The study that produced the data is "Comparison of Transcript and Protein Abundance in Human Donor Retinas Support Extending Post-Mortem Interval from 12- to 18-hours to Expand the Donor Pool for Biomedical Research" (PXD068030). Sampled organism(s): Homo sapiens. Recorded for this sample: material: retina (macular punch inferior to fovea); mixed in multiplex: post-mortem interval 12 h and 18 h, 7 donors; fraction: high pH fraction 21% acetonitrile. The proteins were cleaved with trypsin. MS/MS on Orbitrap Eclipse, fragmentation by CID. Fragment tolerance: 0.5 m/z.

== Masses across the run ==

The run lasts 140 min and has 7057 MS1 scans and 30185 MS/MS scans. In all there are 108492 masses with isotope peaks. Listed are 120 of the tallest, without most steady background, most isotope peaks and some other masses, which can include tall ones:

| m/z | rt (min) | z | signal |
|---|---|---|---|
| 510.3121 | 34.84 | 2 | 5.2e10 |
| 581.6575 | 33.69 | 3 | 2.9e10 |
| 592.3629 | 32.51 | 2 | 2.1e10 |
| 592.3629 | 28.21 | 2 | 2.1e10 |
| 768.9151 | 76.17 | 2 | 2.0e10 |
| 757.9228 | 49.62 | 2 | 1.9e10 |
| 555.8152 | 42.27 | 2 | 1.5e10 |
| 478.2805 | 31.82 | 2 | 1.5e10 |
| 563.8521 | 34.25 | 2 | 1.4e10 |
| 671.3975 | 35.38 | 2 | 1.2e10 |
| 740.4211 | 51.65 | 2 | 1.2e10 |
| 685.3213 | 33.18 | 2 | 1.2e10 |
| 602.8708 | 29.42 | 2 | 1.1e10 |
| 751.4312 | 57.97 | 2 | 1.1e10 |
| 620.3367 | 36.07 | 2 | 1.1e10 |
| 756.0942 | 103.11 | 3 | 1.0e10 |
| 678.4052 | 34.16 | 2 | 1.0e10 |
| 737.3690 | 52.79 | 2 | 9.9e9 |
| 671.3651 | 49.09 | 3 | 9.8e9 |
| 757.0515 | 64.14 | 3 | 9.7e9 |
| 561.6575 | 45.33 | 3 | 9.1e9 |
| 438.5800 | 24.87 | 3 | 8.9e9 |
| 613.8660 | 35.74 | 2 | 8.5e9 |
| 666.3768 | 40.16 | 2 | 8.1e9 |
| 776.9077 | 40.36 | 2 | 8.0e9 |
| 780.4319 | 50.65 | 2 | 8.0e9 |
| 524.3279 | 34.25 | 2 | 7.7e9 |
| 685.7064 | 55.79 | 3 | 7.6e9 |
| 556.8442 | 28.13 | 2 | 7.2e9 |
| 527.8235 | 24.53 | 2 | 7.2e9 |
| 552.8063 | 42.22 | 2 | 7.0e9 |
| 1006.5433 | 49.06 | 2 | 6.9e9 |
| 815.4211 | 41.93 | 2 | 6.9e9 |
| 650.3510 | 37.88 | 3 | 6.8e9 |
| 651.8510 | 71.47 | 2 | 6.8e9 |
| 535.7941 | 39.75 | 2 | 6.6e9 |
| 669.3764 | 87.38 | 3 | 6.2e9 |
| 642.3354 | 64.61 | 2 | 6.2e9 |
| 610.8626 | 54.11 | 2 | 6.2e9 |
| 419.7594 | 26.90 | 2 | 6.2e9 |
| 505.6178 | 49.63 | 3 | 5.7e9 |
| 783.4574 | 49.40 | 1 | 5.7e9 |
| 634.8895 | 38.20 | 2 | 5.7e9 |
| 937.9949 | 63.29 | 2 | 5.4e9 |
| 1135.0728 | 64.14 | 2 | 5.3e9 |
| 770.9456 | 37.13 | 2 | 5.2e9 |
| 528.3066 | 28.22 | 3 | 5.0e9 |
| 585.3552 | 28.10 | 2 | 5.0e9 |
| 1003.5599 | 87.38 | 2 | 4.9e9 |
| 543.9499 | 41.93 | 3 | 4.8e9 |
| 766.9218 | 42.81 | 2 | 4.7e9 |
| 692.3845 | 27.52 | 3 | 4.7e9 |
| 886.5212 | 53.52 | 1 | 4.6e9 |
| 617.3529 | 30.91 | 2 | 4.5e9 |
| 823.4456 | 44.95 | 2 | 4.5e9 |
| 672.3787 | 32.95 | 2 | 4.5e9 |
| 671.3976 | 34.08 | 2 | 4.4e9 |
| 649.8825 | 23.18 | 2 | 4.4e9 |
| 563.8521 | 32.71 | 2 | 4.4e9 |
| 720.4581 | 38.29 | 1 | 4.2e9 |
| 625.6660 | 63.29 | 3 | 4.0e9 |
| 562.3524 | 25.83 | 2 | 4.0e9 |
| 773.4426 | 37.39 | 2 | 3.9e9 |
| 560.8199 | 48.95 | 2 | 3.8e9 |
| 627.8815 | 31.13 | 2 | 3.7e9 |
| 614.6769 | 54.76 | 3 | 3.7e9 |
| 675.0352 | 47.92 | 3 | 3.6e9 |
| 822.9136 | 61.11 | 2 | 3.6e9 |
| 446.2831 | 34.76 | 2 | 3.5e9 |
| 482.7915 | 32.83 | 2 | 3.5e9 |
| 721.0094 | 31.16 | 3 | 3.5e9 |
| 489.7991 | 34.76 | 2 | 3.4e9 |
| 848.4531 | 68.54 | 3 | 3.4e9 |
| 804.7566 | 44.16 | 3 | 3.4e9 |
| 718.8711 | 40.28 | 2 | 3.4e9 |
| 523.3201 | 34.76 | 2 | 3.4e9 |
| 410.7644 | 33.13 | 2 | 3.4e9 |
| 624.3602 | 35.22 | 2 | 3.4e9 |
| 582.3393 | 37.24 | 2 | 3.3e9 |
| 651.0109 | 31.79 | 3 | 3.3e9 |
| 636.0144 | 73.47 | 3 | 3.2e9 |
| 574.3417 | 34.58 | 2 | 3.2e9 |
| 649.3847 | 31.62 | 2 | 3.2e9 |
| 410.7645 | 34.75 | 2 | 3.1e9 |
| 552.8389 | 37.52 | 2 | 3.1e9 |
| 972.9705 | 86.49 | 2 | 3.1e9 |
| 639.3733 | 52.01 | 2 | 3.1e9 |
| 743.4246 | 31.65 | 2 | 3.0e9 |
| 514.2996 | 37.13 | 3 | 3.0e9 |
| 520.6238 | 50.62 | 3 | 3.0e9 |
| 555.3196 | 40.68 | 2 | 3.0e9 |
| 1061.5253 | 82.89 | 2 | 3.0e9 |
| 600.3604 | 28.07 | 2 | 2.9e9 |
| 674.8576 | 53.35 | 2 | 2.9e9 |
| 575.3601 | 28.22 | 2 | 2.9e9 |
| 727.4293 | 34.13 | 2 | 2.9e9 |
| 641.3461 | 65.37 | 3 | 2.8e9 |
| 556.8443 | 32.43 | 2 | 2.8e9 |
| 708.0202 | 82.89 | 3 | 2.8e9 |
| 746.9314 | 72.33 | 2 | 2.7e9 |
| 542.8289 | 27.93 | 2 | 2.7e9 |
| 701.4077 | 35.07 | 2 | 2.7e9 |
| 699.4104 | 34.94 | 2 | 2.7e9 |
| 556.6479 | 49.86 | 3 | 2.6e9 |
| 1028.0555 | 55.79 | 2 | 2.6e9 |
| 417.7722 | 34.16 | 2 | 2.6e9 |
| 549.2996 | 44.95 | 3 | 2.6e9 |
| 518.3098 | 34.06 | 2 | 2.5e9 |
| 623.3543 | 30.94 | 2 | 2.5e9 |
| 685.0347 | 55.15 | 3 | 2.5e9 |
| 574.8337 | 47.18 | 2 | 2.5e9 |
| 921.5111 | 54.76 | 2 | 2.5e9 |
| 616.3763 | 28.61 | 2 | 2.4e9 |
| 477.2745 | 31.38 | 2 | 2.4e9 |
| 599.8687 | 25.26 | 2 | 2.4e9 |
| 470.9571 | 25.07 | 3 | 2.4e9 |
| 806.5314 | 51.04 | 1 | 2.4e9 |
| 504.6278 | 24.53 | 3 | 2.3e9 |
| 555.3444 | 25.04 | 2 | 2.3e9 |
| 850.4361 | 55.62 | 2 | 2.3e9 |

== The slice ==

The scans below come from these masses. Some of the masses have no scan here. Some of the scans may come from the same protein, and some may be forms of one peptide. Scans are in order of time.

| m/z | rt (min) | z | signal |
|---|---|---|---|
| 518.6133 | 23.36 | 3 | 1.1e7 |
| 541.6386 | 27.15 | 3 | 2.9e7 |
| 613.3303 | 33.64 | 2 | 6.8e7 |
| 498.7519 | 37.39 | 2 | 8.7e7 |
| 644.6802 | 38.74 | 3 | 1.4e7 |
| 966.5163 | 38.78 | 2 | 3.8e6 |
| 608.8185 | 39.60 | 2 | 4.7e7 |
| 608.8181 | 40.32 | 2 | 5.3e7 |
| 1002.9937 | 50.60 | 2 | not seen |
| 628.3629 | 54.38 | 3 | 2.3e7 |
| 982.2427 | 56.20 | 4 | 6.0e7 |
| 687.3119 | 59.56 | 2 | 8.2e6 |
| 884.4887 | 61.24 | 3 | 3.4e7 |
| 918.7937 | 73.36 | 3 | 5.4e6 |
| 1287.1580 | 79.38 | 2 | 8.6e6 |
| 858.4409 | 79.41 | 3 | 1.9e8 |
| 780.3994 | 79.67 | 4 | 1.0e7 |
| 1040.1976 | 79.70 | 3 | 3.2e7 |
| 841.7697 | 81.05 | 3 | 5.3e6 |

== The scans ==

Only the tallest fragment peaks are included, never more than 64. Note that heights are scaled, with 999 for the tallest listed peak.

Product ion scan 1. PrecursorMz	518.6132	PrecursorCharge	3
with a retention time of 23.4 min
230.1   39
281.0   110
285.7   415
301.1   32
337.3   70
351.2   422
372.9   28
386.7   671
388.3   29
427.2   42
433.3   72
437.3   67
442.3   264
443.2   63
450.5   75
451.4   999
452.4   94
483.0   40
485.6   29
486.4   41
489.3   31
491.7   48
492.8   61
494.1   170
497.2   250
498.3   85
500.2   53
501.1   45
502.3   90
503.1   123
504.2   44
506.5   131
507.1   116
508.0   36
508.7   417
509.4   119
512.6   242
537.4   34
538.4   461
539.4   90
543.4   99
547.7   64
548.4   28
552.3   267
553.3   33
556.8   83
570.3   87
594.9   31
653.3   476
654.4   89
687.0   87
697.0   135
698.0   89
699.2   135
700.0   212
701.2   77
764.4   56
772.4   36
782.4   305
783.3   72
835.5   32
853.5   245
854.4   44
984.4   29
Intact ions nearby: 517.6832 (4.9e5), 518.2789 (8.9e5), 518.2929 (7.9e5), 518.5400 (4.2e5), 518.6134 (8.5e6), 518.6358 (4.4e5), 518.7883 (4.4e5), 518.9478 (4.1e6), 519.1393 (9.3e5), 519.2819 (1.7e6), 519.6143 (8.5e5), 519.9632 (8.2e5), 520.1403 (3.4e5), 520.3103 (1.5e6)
Potential peptides: {"[TMTpro]-HQMAEDSK[TMTpro]": "very strong, 99%"}
From: Formin-binding protein 1 (FNBP1, Q96RU3)
Identified fragments:
* 285.7 = b2^2
* 351.2 = b3^2
* 386.7 = b4^2
* 427.2 = y5^2
* 433.3 = y1-18
* 442.3 = b1
* 443.2 = b1+i
* 451.4 = y1
* 452.4 = y1+i
* 492.8 = y6^2
* 508.7 = b6^2
* 512.6 = parent-18^3
* 538.4 = y2
* 539.4 = y2+i
* 543.4 = b7-18^2
* 552.3 = b2-18 or b7^2
* 556.8 = y7^2
* 570.3 = b2
* 653.3 = y3
* 654.4 = y3+i
* 764.4 = y4-18
* 772.4 = b4
* 782.4 = y4
* 783.3 = y4+i
* 835.5 = y5-18
* 853.5 = y5
* 854.4 = y5+i

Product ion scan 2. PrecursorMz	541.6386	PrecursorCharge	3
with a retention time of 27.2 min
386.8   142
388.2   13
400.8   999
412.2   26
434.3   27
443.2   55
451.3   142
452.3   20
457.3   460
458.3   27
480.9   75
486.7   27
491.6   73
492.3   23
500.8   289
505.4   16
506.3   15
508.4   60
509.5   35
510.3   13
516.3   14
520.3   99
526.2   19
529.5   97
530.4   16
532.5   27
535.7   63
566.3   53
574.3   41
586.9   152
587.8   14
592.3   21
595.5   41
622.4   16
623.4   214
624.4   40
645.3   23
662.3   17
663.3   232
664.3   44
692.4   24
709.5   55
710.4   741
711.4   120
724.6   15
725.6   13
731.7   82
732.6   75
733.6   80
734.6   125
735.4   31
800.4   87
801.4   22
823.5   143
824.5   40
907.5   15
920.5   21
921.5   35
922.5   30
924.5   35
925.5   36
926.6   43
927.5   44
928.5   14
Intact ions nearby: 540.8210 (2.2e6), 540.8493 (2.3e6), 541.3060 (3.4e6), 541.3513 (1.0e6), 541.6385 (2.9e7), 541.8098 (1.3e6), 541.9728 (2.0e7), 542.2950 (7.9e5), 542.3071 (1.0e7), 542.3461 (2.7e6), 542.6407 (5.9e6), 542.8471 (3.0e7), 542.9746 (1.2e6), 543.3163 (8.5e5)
Potential peptides: {"[TMTpro]-EASAHISGDK[TMTpro]": "very strong, 99%"}
From: Microtubule-associated protein 2 (MAP2, P11137)
Identified fragments:
* 400.8 = b5^2
* 412.2 = y5^2
* 451.3 = y1
* 452.3 = y1+i
* 457.3 = b6^2
* 480.9 = y6^2
* 500.8 = b7^2
* 520.3 = b8-18^2
* 529.5 = b8^2
* 566.3 = y2
* 574.3 = b3-18
* 592.3 = b3
* 595.5 = y9^2
* 623.4 = y3
* 624.4 = y3+i
* 645.3 = b4-18
* 663.3 = b4
* 664.3 = b4+i
* 692.4 = y4-18
* 710.4 = y4
* 711.4 = y4+i
* 800.4 = b5
* 801.4 = b5+i
* 823.5 = y5
* 824.5 = y5+i

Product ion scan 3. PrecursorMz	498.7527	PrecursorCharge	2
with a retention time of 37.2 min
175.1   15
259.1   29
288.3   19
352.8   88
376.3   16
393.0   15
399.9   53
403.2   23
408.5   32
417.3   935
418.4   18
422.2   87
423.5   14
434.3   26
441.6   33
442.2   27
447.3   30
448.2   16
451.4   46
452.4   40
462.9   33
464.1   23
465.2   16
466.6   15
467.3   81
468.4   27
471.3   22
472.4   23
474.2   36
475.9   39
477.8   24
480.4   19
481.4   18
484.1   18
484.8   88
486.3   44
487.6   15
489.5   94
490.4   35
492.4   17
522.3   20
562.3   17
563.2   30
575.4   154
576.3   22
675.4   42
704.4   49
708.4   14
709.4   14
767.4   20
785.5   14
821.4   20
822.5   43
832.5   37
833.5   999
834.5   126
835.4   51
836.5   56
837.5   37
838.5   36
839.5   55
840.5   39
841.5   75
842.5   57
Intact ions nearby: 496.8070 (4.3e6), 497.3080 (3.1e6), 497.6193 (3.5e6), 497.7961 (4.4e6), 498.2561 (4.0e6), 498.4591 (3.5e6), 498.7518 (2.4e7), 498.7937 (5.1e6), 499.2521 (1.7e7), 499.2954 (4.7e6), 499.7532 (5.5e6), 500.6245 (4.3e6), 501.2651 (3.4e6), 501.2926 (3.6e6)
Potential peptides: not identified

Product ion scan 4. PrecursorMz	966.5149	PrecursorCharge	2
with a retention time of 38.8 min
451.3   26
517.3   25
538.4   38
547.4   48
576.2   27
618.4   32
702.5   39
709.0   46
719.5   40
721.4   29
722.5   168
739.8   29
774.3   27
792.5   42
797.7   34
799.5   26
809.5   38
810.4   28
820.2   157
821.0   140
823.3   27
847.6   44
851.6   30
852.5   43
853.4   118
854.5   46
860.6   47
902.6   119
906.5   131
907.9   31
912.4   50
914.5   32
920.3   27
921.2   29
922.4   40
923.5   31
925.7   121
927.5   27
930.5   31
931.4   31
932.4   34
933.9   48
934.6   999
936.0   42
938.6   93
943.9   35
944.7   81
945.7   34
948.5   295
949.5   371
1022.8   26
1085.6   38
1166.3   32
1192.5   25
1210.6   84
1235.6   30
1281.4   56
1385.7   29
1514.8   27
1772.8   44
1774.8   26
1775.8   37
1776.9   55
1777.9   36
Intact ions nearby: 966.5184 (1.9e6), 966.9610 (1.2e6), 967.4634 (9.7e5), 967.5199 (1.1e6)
Potential peptides: {"[TMTpro]-LEATQDM[Oxidation]TPSSK[TMTpro]": "strong, 90%"}
From: Microtubule-associated protein 2 (MAP2, P11137)
Identified fragments:
* 451.3 = y1
* 538.4 = y2
* 547.4 = b2
* 618.4 = b3
* 719.5 = b4
* 722.5 = y4
* 823.3 = y5
* 847.6 = b5
* 934.6 = a6
* 944.7 = b6-18
* 945.7 = b6-18+i
* 1085.6 = y7
* 1192.5 = b8-18
* 1210.6 = b8
* 1385.7 = y10
* 1514.8 = y11

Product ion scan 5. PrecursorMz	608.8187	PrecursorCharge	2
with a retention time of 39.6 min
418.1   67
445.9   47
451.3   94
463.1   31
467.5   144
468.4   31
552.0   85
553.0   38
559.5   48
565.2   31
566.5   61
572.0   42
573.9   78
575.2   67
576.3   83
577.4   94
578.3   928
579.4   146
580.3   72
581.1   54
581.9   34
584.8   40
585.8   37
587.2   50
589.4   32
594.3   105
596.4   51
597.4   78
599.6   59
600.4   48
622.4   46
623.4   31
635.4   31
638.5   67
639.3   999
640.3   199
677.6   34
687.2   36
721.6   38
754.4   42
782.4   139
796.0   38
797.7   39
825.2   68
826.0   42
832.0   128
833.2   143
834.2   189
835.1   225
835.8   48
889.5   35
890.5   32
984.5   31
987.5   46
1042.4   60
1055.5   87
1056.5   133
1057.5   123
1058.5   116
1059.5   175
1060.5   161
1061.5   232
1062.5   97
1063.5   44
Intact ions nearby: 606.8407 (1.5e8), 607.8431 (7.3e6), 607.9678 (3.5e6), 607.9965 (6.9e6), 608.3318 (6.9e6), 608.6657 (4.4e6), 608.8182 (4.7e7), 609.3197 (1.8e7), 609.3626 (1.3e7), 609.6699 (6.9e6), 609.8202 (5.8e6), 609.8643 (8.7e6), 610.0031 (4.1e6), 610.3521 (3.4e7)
Potential peptides: {"[TMTpro]-SAN[Deamidated]GFPYR": "very strong, 99%"}
From: Microtubule-associated protein 2 (MAP2, P11137)
Identified fragments:
* 578.3 = b3
* 579.4 = b3+i
* 622.4 = y5-17
* 635.4 = b4
* 639.3 = y5
* 640.3 = y5+i
* 782.4 = b5
* 1042.4 = b7

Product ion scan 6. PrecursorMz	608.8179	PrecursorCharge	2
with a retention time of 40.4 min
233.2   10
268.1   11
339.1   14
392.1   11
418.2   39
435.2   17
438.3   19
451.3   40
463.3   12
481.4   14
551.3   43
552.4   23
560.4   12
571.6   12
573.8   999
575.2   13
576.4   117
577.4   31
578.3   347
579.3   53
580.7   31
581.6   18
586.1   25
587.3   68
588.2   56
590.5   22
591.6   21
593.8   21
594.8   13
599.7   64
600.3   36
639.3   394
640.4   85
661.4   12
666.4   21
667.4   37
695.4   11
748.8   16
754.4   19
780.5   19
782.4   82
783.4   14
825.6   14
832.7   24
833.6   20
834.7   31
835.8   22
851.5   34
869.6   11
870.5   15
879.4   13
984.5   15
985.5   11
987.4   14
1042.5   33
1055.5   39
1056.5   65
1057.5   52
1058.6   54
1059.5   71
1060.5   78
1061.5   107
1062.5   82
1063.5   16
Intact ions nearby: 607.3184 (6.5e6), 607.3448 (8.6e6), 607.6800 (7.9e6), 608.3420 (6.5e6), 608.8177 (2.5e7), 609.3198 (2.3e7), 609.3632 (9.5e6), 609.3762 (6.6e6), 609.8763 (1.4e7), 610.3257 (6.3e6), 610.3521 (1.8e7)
Same precursor as scan 5. Shared peaks include that scan's b3, b5, b7 and y5.
Potential peptides: {"[TMTpro]-SAN[Deamidated]GFPYR": "very strong, 99%"}
From: Microtubule-associated protein 2 (MAP2, P11137)
Identified fragments:
* 418.2 = y3-17
* 578.3 = b3
* 579.3 = b3+i
* 639.3 = y5
* 640.4 = y5+i
* 782.4 = b5
* 783.4 = b5+i
* 851.5 = a6
* 1042.5 = b7

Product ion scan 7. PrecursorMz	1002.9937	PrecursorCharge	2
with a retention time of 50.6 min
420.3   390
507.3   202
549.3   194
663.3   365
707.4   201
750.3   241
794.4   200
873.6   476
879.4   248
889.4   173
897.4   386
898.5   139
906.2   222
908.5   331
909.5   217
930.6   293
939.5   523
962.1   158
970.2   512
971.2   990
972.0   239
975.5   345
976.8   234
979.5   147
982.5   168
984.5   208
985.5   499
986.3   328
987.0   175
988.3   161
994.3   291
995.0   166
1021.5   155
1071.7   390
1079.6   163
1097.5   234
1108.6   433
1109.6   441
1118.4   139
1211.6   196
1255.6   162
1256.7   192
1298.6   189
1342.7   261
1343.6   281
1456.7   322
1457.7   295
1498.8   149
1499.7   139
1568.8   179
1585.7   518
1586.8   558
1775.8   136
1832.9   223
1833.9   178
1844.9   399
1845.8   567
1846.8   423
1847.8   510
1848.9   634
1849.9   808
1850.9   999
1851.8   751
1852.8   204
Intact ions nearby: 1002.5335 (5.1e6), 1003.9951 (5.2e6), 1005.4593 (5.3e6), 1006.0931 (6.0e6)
Potential peptides: {"[TMTpro]-DENSFSLNSSISSSAR": "very strong, 99%"}
From: Microtubule-associated protein 2 (MAP2, P11137)
Identified fragments:
* 420.3 = y4 or b1
* 507.3 = y5
* 549.3 = b2
* 663.3 = b3
* 707.4 = y7
* 750.3 = b4
* 794.4 = y8
* 879.4 = b5-18
* 897.4 = b5
* 898.5 = b5+i
* 908.5 = y9
* 909.5 = y9+i
* 984.5 = b6
* 994.3 = parent-18^2
* 1021.5 = y10
* 1079.6 = b7-18
* 1097.5 = b7
* 1108.6 = y11
* 1211.6 = b8
* 1255.6 = y12
* 1298.6 = b9
* 1342.7 = y13
* 1456.7 = y14
* 1457.7 = y14+i
* 1498.8 = b11
* 1499.7 = b11+i
* 1568.8 = b12-17
* 1585.7 = y15
* 1586.8 = y15+i

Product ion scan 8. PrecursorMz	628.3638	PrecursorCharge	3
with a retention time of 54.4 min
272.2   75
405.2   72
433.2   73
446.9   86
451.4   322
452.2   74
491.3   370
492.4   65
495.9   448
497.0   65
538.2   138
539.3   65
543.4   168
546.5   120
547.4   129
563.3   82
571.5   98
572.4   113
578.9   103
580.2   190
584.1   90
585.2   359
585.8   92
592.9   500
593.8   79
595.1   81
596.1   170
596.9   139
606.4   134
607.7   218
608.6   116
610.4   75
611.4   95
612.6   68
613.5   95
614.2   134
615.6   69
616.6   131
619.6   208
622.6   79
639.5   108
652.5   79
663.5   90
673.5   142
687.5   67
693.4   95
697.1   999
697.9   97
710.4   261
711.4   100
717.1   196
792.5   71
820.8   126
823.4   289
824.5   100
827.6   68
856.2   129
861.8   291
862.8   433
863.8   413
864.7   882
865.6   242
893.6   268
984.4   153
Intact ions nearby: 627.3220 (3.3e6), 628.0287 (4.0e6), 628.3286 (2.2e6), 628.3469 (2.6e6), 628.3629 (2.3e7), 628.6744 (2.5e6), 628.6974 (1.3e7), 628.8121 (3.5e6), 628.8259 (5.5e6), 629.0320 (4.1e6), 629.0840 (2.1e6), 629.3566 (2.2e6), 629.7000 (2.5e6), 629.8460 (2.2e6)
Potential peptides: {"[TMTpro]-AN[Deamidated]DRLDTVLEK[TMTpro]": "very strong, 99%"}
From: Microtubule-associated protein 2 (MAP2, P11137)
Identified fragments:
* 451.4 = y1
* 452.2 = y1+i
* 491.3 = b2
* 492.4 = b2+i
* 495.9 = b6^2
* 546.5 = b7^2
* 580.2 = y2
* 596.1 = b8^2
* 606.4 = b3
* 622.6 = parent-18^3
* 639.5 = y8^2
* 652.5 = b9^2
* 693.4 = y3
* 697.1 = y9^2
* 717.1 = b10^2
* 792.5 = y4
* 893.6 = y5

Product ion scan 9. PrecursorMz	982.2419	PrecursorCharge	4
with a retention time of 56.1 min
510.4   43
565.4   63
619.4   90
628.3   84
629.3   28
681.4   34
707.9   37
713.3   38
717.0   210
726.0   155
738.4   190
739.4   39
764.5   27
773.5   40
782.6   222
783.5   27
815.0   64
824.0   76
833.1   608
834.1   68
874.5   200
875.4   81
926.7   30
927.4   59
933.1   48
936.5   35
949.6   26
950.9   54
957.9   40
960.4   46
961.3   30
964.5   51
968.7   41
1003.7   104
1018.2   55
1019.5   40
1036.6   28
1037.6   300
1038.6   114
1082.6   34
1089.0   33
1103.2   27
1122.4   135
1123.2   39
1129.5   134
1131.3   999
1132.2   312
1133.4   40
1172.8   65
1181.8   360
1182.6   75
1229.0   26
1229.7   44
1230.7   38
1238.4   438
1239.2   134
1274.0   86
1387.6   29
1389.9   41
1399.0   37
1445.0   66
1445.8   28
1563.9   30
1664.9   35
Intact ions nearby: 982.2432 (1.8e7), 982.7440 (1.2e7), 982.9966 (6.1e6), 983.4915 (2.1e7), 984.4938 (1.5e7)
Potential peptides: {"[TMTpro]-SGTSTPTTPGSTAITPGTPPSYSSRTPGTPGTPSYPR picked at isotope +2": "strong, 90%"}
From: Microtubule-associated protein 2 (MAP2, P11137)
Identified fragments:
* 565.4 = y11^2
* 619.4 = y5
* 726.0 = b13^2
* 738.4 = b5
* 739.4 = b5+i
* 782.6 = b14^2
* 833.1 = b15^2
* 874.5 = y8
* 875.4 = y8+i
* 936.5 = b7
* 1019.5 = b8-18
* 1037.6 = b8
* 1038.6 = b8+i
* 1129.5 = y11
* 1563.9 = b14
* 1664.9 = b15

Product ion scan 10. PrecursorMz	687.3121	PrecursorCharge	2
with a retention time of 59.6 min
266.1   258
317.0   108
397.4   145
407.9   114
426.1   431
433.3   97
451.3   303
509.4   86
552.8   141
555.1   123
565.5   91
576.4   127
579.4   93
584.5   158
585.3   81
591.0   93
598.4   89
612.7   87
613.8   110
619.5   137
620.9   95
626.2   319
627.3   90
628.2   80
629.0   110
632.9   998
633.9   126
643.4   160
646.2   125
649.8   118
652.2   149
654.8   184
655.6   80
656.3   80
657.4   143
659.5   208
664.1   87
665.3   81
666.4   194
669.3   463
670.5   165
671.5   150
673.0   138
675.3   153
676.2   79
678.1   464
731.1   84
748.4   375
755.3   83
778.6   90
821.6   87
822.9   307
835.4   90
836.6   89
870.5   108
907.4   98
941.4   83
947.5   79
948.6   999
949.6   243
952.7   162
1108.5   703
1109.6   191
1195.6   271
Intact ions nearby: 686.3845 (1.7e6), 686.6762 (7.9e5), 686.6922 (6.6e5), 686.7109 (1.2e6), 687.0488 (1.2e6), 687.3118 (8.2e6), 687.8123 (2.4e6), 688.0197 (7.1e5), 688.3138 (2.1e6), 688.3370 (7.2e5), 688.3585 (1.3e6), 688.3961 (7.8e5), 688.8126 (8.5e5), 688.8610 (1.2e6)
Potential peptides: {"[TMTpro]-QWESLC[Carbamidomethyl]SC[Carbamidomethyl]": "very strong, 99%"}
From: Zinc finger C3HC-type protein 1 (ZC3HC1, Q86WB0)
Identified fragments:
* 266.1 = y2
* 426.1 = y3
* 433.3 = b1
* 619.5 = b2
* 626.2 = y5
* 627.3 = y5+i
* 678.1 = parent-18^2
* 748.4 = b3
* 755.3 = y6
* 835.4 = b4
* 941.4 = y7
* 948.6 = b5
* 949.6 = b5+i
* 1108.5 = b6
* 1109.6 = b6+i
* 1195.6 = b7

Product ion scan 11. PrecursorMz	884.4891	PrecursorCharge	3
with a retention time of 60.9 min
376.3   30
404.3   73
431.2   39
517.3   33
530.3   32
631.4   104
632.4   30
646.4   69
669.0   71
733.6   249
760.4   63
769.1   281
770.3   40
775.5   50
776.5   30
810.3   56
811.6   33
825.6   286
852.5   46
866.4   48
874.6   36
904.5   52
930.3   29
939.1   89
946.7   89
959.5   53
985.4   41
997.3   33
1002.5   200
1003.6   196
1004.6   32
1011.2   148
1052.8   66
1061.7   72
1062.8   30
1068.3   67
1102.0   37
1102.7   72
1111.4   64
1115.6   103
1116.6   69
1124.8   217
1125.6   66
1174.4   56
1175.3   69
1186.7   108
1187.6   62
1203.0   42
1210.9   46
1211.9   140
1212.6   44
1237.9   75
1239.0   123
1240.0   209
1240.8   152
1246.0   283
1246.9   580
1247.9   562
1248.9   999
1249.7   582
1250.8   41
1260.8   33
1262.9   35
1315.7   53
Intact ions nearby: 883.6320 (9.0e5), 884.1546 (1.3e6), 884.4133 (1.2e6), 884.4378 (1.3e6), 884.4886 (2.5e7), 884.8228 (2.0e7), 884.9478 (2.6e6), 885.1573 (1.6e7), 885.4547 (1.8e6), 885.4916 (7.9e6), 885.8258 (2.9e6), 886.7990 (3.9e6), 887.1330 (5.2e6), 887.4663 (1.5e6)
Potential peptides: {"[TMTpro]-VLEEEK[TMTpro]EAINQETVQQR": "very strong, 99%"}
From: Microtubule-associated protein 2 (MAP2, P11137)
Identified fragments:
* 376.3 = a1
* 404.3 = b1
* 431.2 = y3
* 517.3 = b2
* 530.3 = y4
* 631.4 = y5
* 632.4 = y5+i
* 646.4 = b3
* 733.6 = b7^2
* 760.4 = y6
* 769.1 = b8^2
* 775.5 = b4
* 776.5 = b4+i
* 825.6 = b9^2
* 874.6 = y12^2
* 904.5 = b5
* 939.1 = y13^2
* 946.7 = b11^2
* 985.4 = y8-17
* 1002.5 = y8
* 1011.2 = b12^2
* 1061.7 = b13^2
* 1068.3 = y15^2
* 1115.6 = y9
* 1116.6 = y9+i
* 1124.8 = y16^2
* 1175.3 = b15^2
* 1186.7 = y10
* 1187.6 = y10+i
* 1239.0 = b16^2
* 1315.7 = y11

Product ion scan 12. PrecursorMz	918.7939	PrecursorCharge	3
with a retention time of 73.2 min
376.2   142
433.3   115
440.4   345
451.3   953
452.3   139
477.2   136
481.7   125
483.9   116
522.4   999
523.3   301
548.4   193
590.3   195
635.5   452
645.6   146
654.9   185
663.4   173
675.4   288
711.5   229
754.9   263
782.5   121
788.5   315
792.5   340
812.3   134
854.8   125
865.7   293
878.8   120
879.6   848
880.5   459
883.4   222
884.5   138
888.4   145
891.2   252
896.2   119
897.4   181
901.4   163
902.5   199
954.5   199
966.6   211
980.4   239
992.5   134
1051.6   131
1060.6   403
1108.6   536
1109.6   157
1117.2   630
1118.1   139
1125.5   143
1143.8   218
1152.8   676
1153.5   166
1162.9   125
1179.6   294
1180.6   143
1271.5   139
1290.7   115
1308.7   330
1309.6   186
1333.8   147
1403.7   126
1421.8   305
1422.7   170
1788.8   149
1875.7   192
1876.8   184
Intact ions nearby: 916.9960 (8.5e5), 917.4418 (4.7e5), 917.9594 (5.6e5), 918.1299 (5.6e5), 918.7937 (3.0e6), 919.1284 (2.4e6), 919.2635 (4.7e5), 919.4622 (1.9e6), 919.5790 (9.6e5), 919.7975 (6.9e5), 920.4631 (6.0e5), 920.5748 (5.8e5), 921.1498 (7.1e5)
Potential peptides: {"[TMTpro]-ATGEESTQAEISC[Trioxidation]ESPFLAK[TMTpro]": "moderate, 80%"}
From: Microtubule-associated protein 2 (MAP2, P11137), if the peptide is right
Identified fragments:
* 376.2 = b1
* 433.3 = y1-18
* 440.4 = y5^2 or b6^2
* 451.3 = y1
* 452.3 = y1+i
* 477.2 = b2
* 483.9 = y6^2
* 522.4 = y2
* 523.3 = y2+i
* 548.4 = y7^2
* 590.3 = b9^2
* 635.5 = y3
* 654.9 = b10^2
* 663.4 = b4
* 711.5 = b11^2
* 754.9 = b12^2
* 782.5 = y4
* 788.5 = y11^2
* 792.5 = b5
* 879.6 = y5
* 880.5 = y5+i
* 888.4 = y13^2
* 966.6 = y6
* 980.4 = b7
* 1051.6 = b17-18^2
* 1060.6 = b17^2
* 1108.6 = b8
* 1109.6 = b8+i
* 1117.2 = b18^2
* 1143.8 = b19-18^2
* 1152.8 = b19^2
* 1179.6 = b9
* 1180.6 = b9+i
* 1308.7 = b10
* 1309.6 = b10+i
* 1333.8 = y9
* 1403.7 = b11-18
* 1421.8 = b11
* 1422.7 = b11+i
* 1788.8 = b14
* 1875.7 = b15
* 1876.8 = b15+i

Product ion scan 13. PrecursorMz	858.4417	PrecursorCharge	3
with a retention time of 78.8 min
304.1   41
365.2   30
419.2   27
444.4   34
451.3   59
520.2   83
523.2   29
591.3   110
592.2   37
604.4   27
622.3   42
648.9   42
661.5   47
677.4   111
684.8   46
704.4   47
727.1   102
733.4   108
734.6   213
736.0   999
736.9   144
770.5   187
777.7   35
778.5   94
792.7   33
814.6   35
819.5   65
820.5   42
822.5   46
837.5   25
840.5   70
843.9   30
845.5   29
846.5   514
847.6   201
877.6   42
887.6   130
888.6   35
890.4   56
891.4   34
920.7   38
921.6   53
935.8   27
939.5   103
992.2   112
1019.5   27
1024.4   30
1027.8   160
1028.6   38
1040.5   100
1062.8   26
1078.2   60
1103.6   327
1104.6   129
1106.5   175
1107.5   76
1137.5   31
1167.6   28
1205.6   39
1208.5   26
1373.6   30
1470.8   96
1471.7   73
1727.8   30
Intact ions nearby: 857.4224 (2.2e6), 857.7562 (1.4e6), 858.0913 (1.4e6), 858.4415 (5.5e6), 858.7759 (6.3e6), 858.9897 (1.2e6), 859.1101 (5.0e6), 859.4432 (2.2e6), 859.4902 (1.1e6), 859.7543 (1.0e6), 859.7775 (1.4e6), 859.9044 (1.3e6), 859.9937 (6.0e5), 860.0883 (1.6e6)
Potential peptides: {"[TMTpro]-LSVEIPC[Carbamidomethyl]PPAVSEADLATDER": "very strong, 99%"}
From: Microtubule-associated protein 2 (MAP2, P11137)
Identified fragments:
* 304.1 = y2
* 419.2 = y3
* 520.2 = y4
* 591.3 = y5
* 592.2 = y5+i
* 604.4 = b3
* 684.8 = b10^2
* 704.4 = y6
* 727.1 = y14-18^2
* 733.4 = b4
* 734.6 = b11^2
* 736.0 = y14^2
* 819.5 = y7
* 820.5 = y7+i
* 846.5 = b5
* 847.6 = b5+i
* 890.4 = y8
* 891.4 = y8+i
* 992.2 = b16^2
* 1019.5 = y9
* 1027.8 = b17^2
* 1078.2 = b18^2
* 1103.6 = b7
* 1104.6 = b7+i
* 1106.5 = y10
* 1107.5 = y10+i
* 1205.6 = y11
* 1373.6 = y13
* 1470.8 = y14
* 1471.7 = y14+i
* 1727.8 = y16

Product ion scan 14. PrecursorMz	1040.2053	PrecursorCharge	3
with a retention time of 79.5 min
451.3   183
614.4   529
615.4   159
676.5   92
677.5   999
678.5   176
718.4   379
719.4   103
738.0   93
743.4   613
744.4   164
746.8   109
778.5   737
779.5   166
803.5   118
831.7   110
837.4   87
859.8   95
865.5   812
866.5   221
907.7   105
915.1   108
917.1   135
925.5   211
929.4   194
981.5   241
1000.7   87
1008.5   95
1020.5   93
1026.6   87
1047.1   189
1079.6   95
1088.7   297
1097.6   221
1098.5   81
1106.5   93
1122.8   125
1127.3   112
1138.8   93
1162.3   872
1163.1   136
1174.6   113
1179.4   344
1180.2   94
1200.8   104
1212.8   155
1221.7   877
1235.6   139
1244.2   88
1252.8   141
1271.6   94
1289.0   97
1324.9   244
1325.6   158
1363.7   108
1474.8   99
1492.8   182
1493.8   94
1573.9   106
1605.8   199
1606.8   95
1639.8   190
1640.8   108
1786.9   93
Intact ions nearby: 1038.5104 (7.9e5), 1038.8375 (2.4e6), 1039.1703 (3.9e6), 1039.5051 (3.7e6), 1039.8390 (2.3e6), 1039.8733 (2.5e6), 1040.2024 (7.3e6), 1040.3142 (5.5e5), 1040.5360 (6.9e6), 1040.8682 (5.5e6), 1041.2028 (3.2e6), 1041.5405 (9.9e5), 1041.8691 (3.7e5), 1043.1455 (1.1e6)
Potential peptides: {"[TMTpro]-DLC[Carbamidomethyl]DGQLEGAEIGSTEITFTPEK[TMTpro]": "strong, 90%"}
Identified fragments:
* 451.3 = y1
* 677.5 = y3
* 678.5 = y3+i
* 738.0 = b11-18^2
* 746.8 = b11^2
* 778.5 = y4
* 779.5 = y4+i
* 803.5 = b12^2
* 837.4 = a5
* 865.5 = b5
* 866.5 = b5+i
* 917.1 = b15-18^2
* 925.5 = y5
* 981.5 = b16-18^2
* 1026.6 = y6
* 1047.1 = b17^2
* 1088.7 = b18-18^2 or b7-18
* 1097.6 = b18^2
* 1106.5 = b7
* 1162.3 = b19-18^2
* 1212.8 = b20-18^2
* 1221.7 = b20^2
* 1235.6 = b8
* 1363.7 = b10
* 1492.8 = b11
* 1493.8 = b11+i
* 1605.8 = b12
* 1606.8 = b12+i

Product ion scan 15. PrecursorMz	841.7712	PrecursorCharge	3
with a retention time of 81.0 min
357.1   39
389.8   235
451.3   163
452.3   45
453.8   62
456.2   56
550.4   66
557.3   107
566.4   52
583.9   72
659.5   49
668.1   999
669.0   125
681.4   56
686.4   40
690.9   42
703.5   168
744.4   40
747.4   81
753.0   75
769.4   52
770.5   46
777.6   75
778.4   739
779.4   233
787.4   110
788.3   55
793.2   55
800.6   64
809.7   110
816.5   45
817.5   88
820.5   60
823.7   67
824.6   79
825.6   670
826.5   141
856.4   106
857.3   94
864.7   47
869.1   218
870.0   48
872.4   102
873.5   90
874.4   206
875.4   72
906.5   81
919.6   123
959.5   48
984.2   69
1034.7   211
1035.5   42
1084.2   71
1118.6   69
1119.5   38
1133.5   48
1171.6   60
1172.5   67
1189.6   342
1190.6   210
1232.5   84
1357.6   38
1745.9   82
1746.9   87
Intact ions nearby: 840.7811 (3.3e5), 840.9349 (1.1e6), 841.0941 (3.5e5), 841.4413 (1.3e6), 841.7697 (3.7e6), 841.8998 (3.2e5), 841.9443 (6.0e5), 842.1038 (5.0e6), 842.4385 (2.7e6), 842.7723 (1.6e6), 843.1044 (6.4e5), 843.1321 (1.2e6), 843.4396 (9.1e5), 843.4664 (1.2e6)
Potential peptides: {"NEIVTETSPFAPAFLQPDDK[TMTpro]": "very strong, 99%"}
From: Microtubule-associated protein 2 (MAP2, P11137)
Identified fragments:
* 357.1 = b3
* 389.8 = y4^2
* 451.3 = y1
* 452.3 = y1+i
* 453.8 = y5^2
* 456.2 = b4
* 557.3 = b5
* 566.4 = y2
* 583.9 = y7^2
* 668.1 = y9^2
* 681.4 = y3
* 686.4 = b6
* 703.5 = y10^2
* 753.0 = b14^2
* 769.4 = b7-18
* 778.4 = y4
* 779.4 = y4+i
* 787.4 = b7
* 788.3 = b7+i
* 800.6 = b15-18^2
* 809.7 = b15^2
* 816.5 = y12-18^2
* 825.6 = y12^2
* 856.4 = b8-18
* 869.1 = y13^2
* 874.4 = b8
* 875.4 = b8+i
* 906.5 = y5
* 919.6 = y14^2
* 984.2 = y15^2
* 1034.7 = y16^2
* 1084.2 = y17^2
* 1118.6 = b10
* 1119.5 = b10+i
* 1171.6 = b11-18
* 1172.5 = b11-17
* 1189.6 = b11
* 1190.6 = b11+i
* 1357.6 = b13
* 1745.9 = b16
* 1746.9 = b16+i

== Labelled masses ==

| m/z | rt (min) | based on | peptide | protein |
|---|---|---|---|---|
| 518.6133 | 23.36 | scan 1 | [TMTpro]-HQMAEDSK[TMTpro] | FNBP1 |
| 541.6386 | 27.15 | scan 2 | [TMTpro]-EASAHISGDK[TMTpro] | MAP2 |
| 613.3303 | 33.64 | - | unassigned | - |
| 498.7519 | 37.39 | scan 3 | unassigned | - |
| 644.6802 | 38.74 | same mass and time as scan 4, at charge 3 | [TMTpro]-LEATQDM[Oxidation]TPSSK[TMTpro] | MAP2 |
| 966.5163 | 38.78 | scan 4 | [TMTpro]-LEATQDM[Oxidation]TPSSK[TMTpro] | MAP2 |
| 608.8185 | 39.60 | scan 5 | [TMTpro]-SAN[Deamidated]GFPYR | MAP2 |
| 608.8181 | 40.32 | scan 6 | [TMTpro]-SAN[Deamidated]GFPYR | MAP2 |
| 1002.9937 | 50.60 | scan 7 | [TMTpro]-DENSFSLNSSISSSAR | MAP2 |
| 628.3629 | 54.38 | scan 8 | [TMTpro]-AN[Deamidated]DRLDTVLEK[TMTpro] | MAP2 |
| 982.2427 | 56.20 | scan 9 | [TMTpro]-SGTSTPTTPGSTAITPGTPPSYSSRTPGTPGTPSYPR picked at isotope +2 | MAP2 |
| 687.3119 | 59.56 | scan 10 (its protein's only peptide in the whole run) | [TMTpro]-QWESLC[Carbamidomethyl]SC[Carbamidomethyl] | ZC3HC1 (rests on one peptide) |
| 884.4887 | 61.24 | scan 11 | [TMTpro]-VLEEEK[TMTpro]EAINQETVQQR | MAP2 |
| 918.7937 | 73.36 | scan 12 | [TMTpro]-ATGEESTQAEISC[Trioxidation]ESPFLAK[TMTpro] (uncertain) | MAP2, if the peptide is right |
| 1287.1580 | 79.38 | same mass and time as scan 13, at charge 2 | [TMTpro]-LSVEIPC[Carbamidomethyl]PPAVSEADLATDER | MAP2 |
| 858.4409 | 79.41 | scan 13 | [TMTpro]-LSVEIPC[Carbamidomethyl]PPAVSEADLATDER | MAP2 |
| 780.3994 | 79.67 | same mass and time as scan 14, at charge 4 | [TMTpro]-DLC[Carbamidomethyl]DGQLEGAEIGSTEITFTPEK[TMTpro] | - |
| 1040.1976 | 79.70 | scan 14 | [TMTpro]-DLC[Carbamidomethyl]DGQLEGAEIGSTEITFTPEK[TMTpro] | - |
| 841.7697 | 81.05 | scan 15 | NEIVTETSPFAPAFLQPDDK[TMTpro] | MAP2 |

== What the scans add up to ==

- Scans 2, 4, 5, 6, 7, 8, 9, 11, 13 and 15: 9 peptides of Microtubule-associated protein 2 (MAP2, P11137). These scans cover residues 44-51, 331-350, 407-423, 934-943, 956-966, 1072-1083, 1169-1189, 1559-1574 and 1588-1624 of its 1827 residues. Scan 12 may belong here too.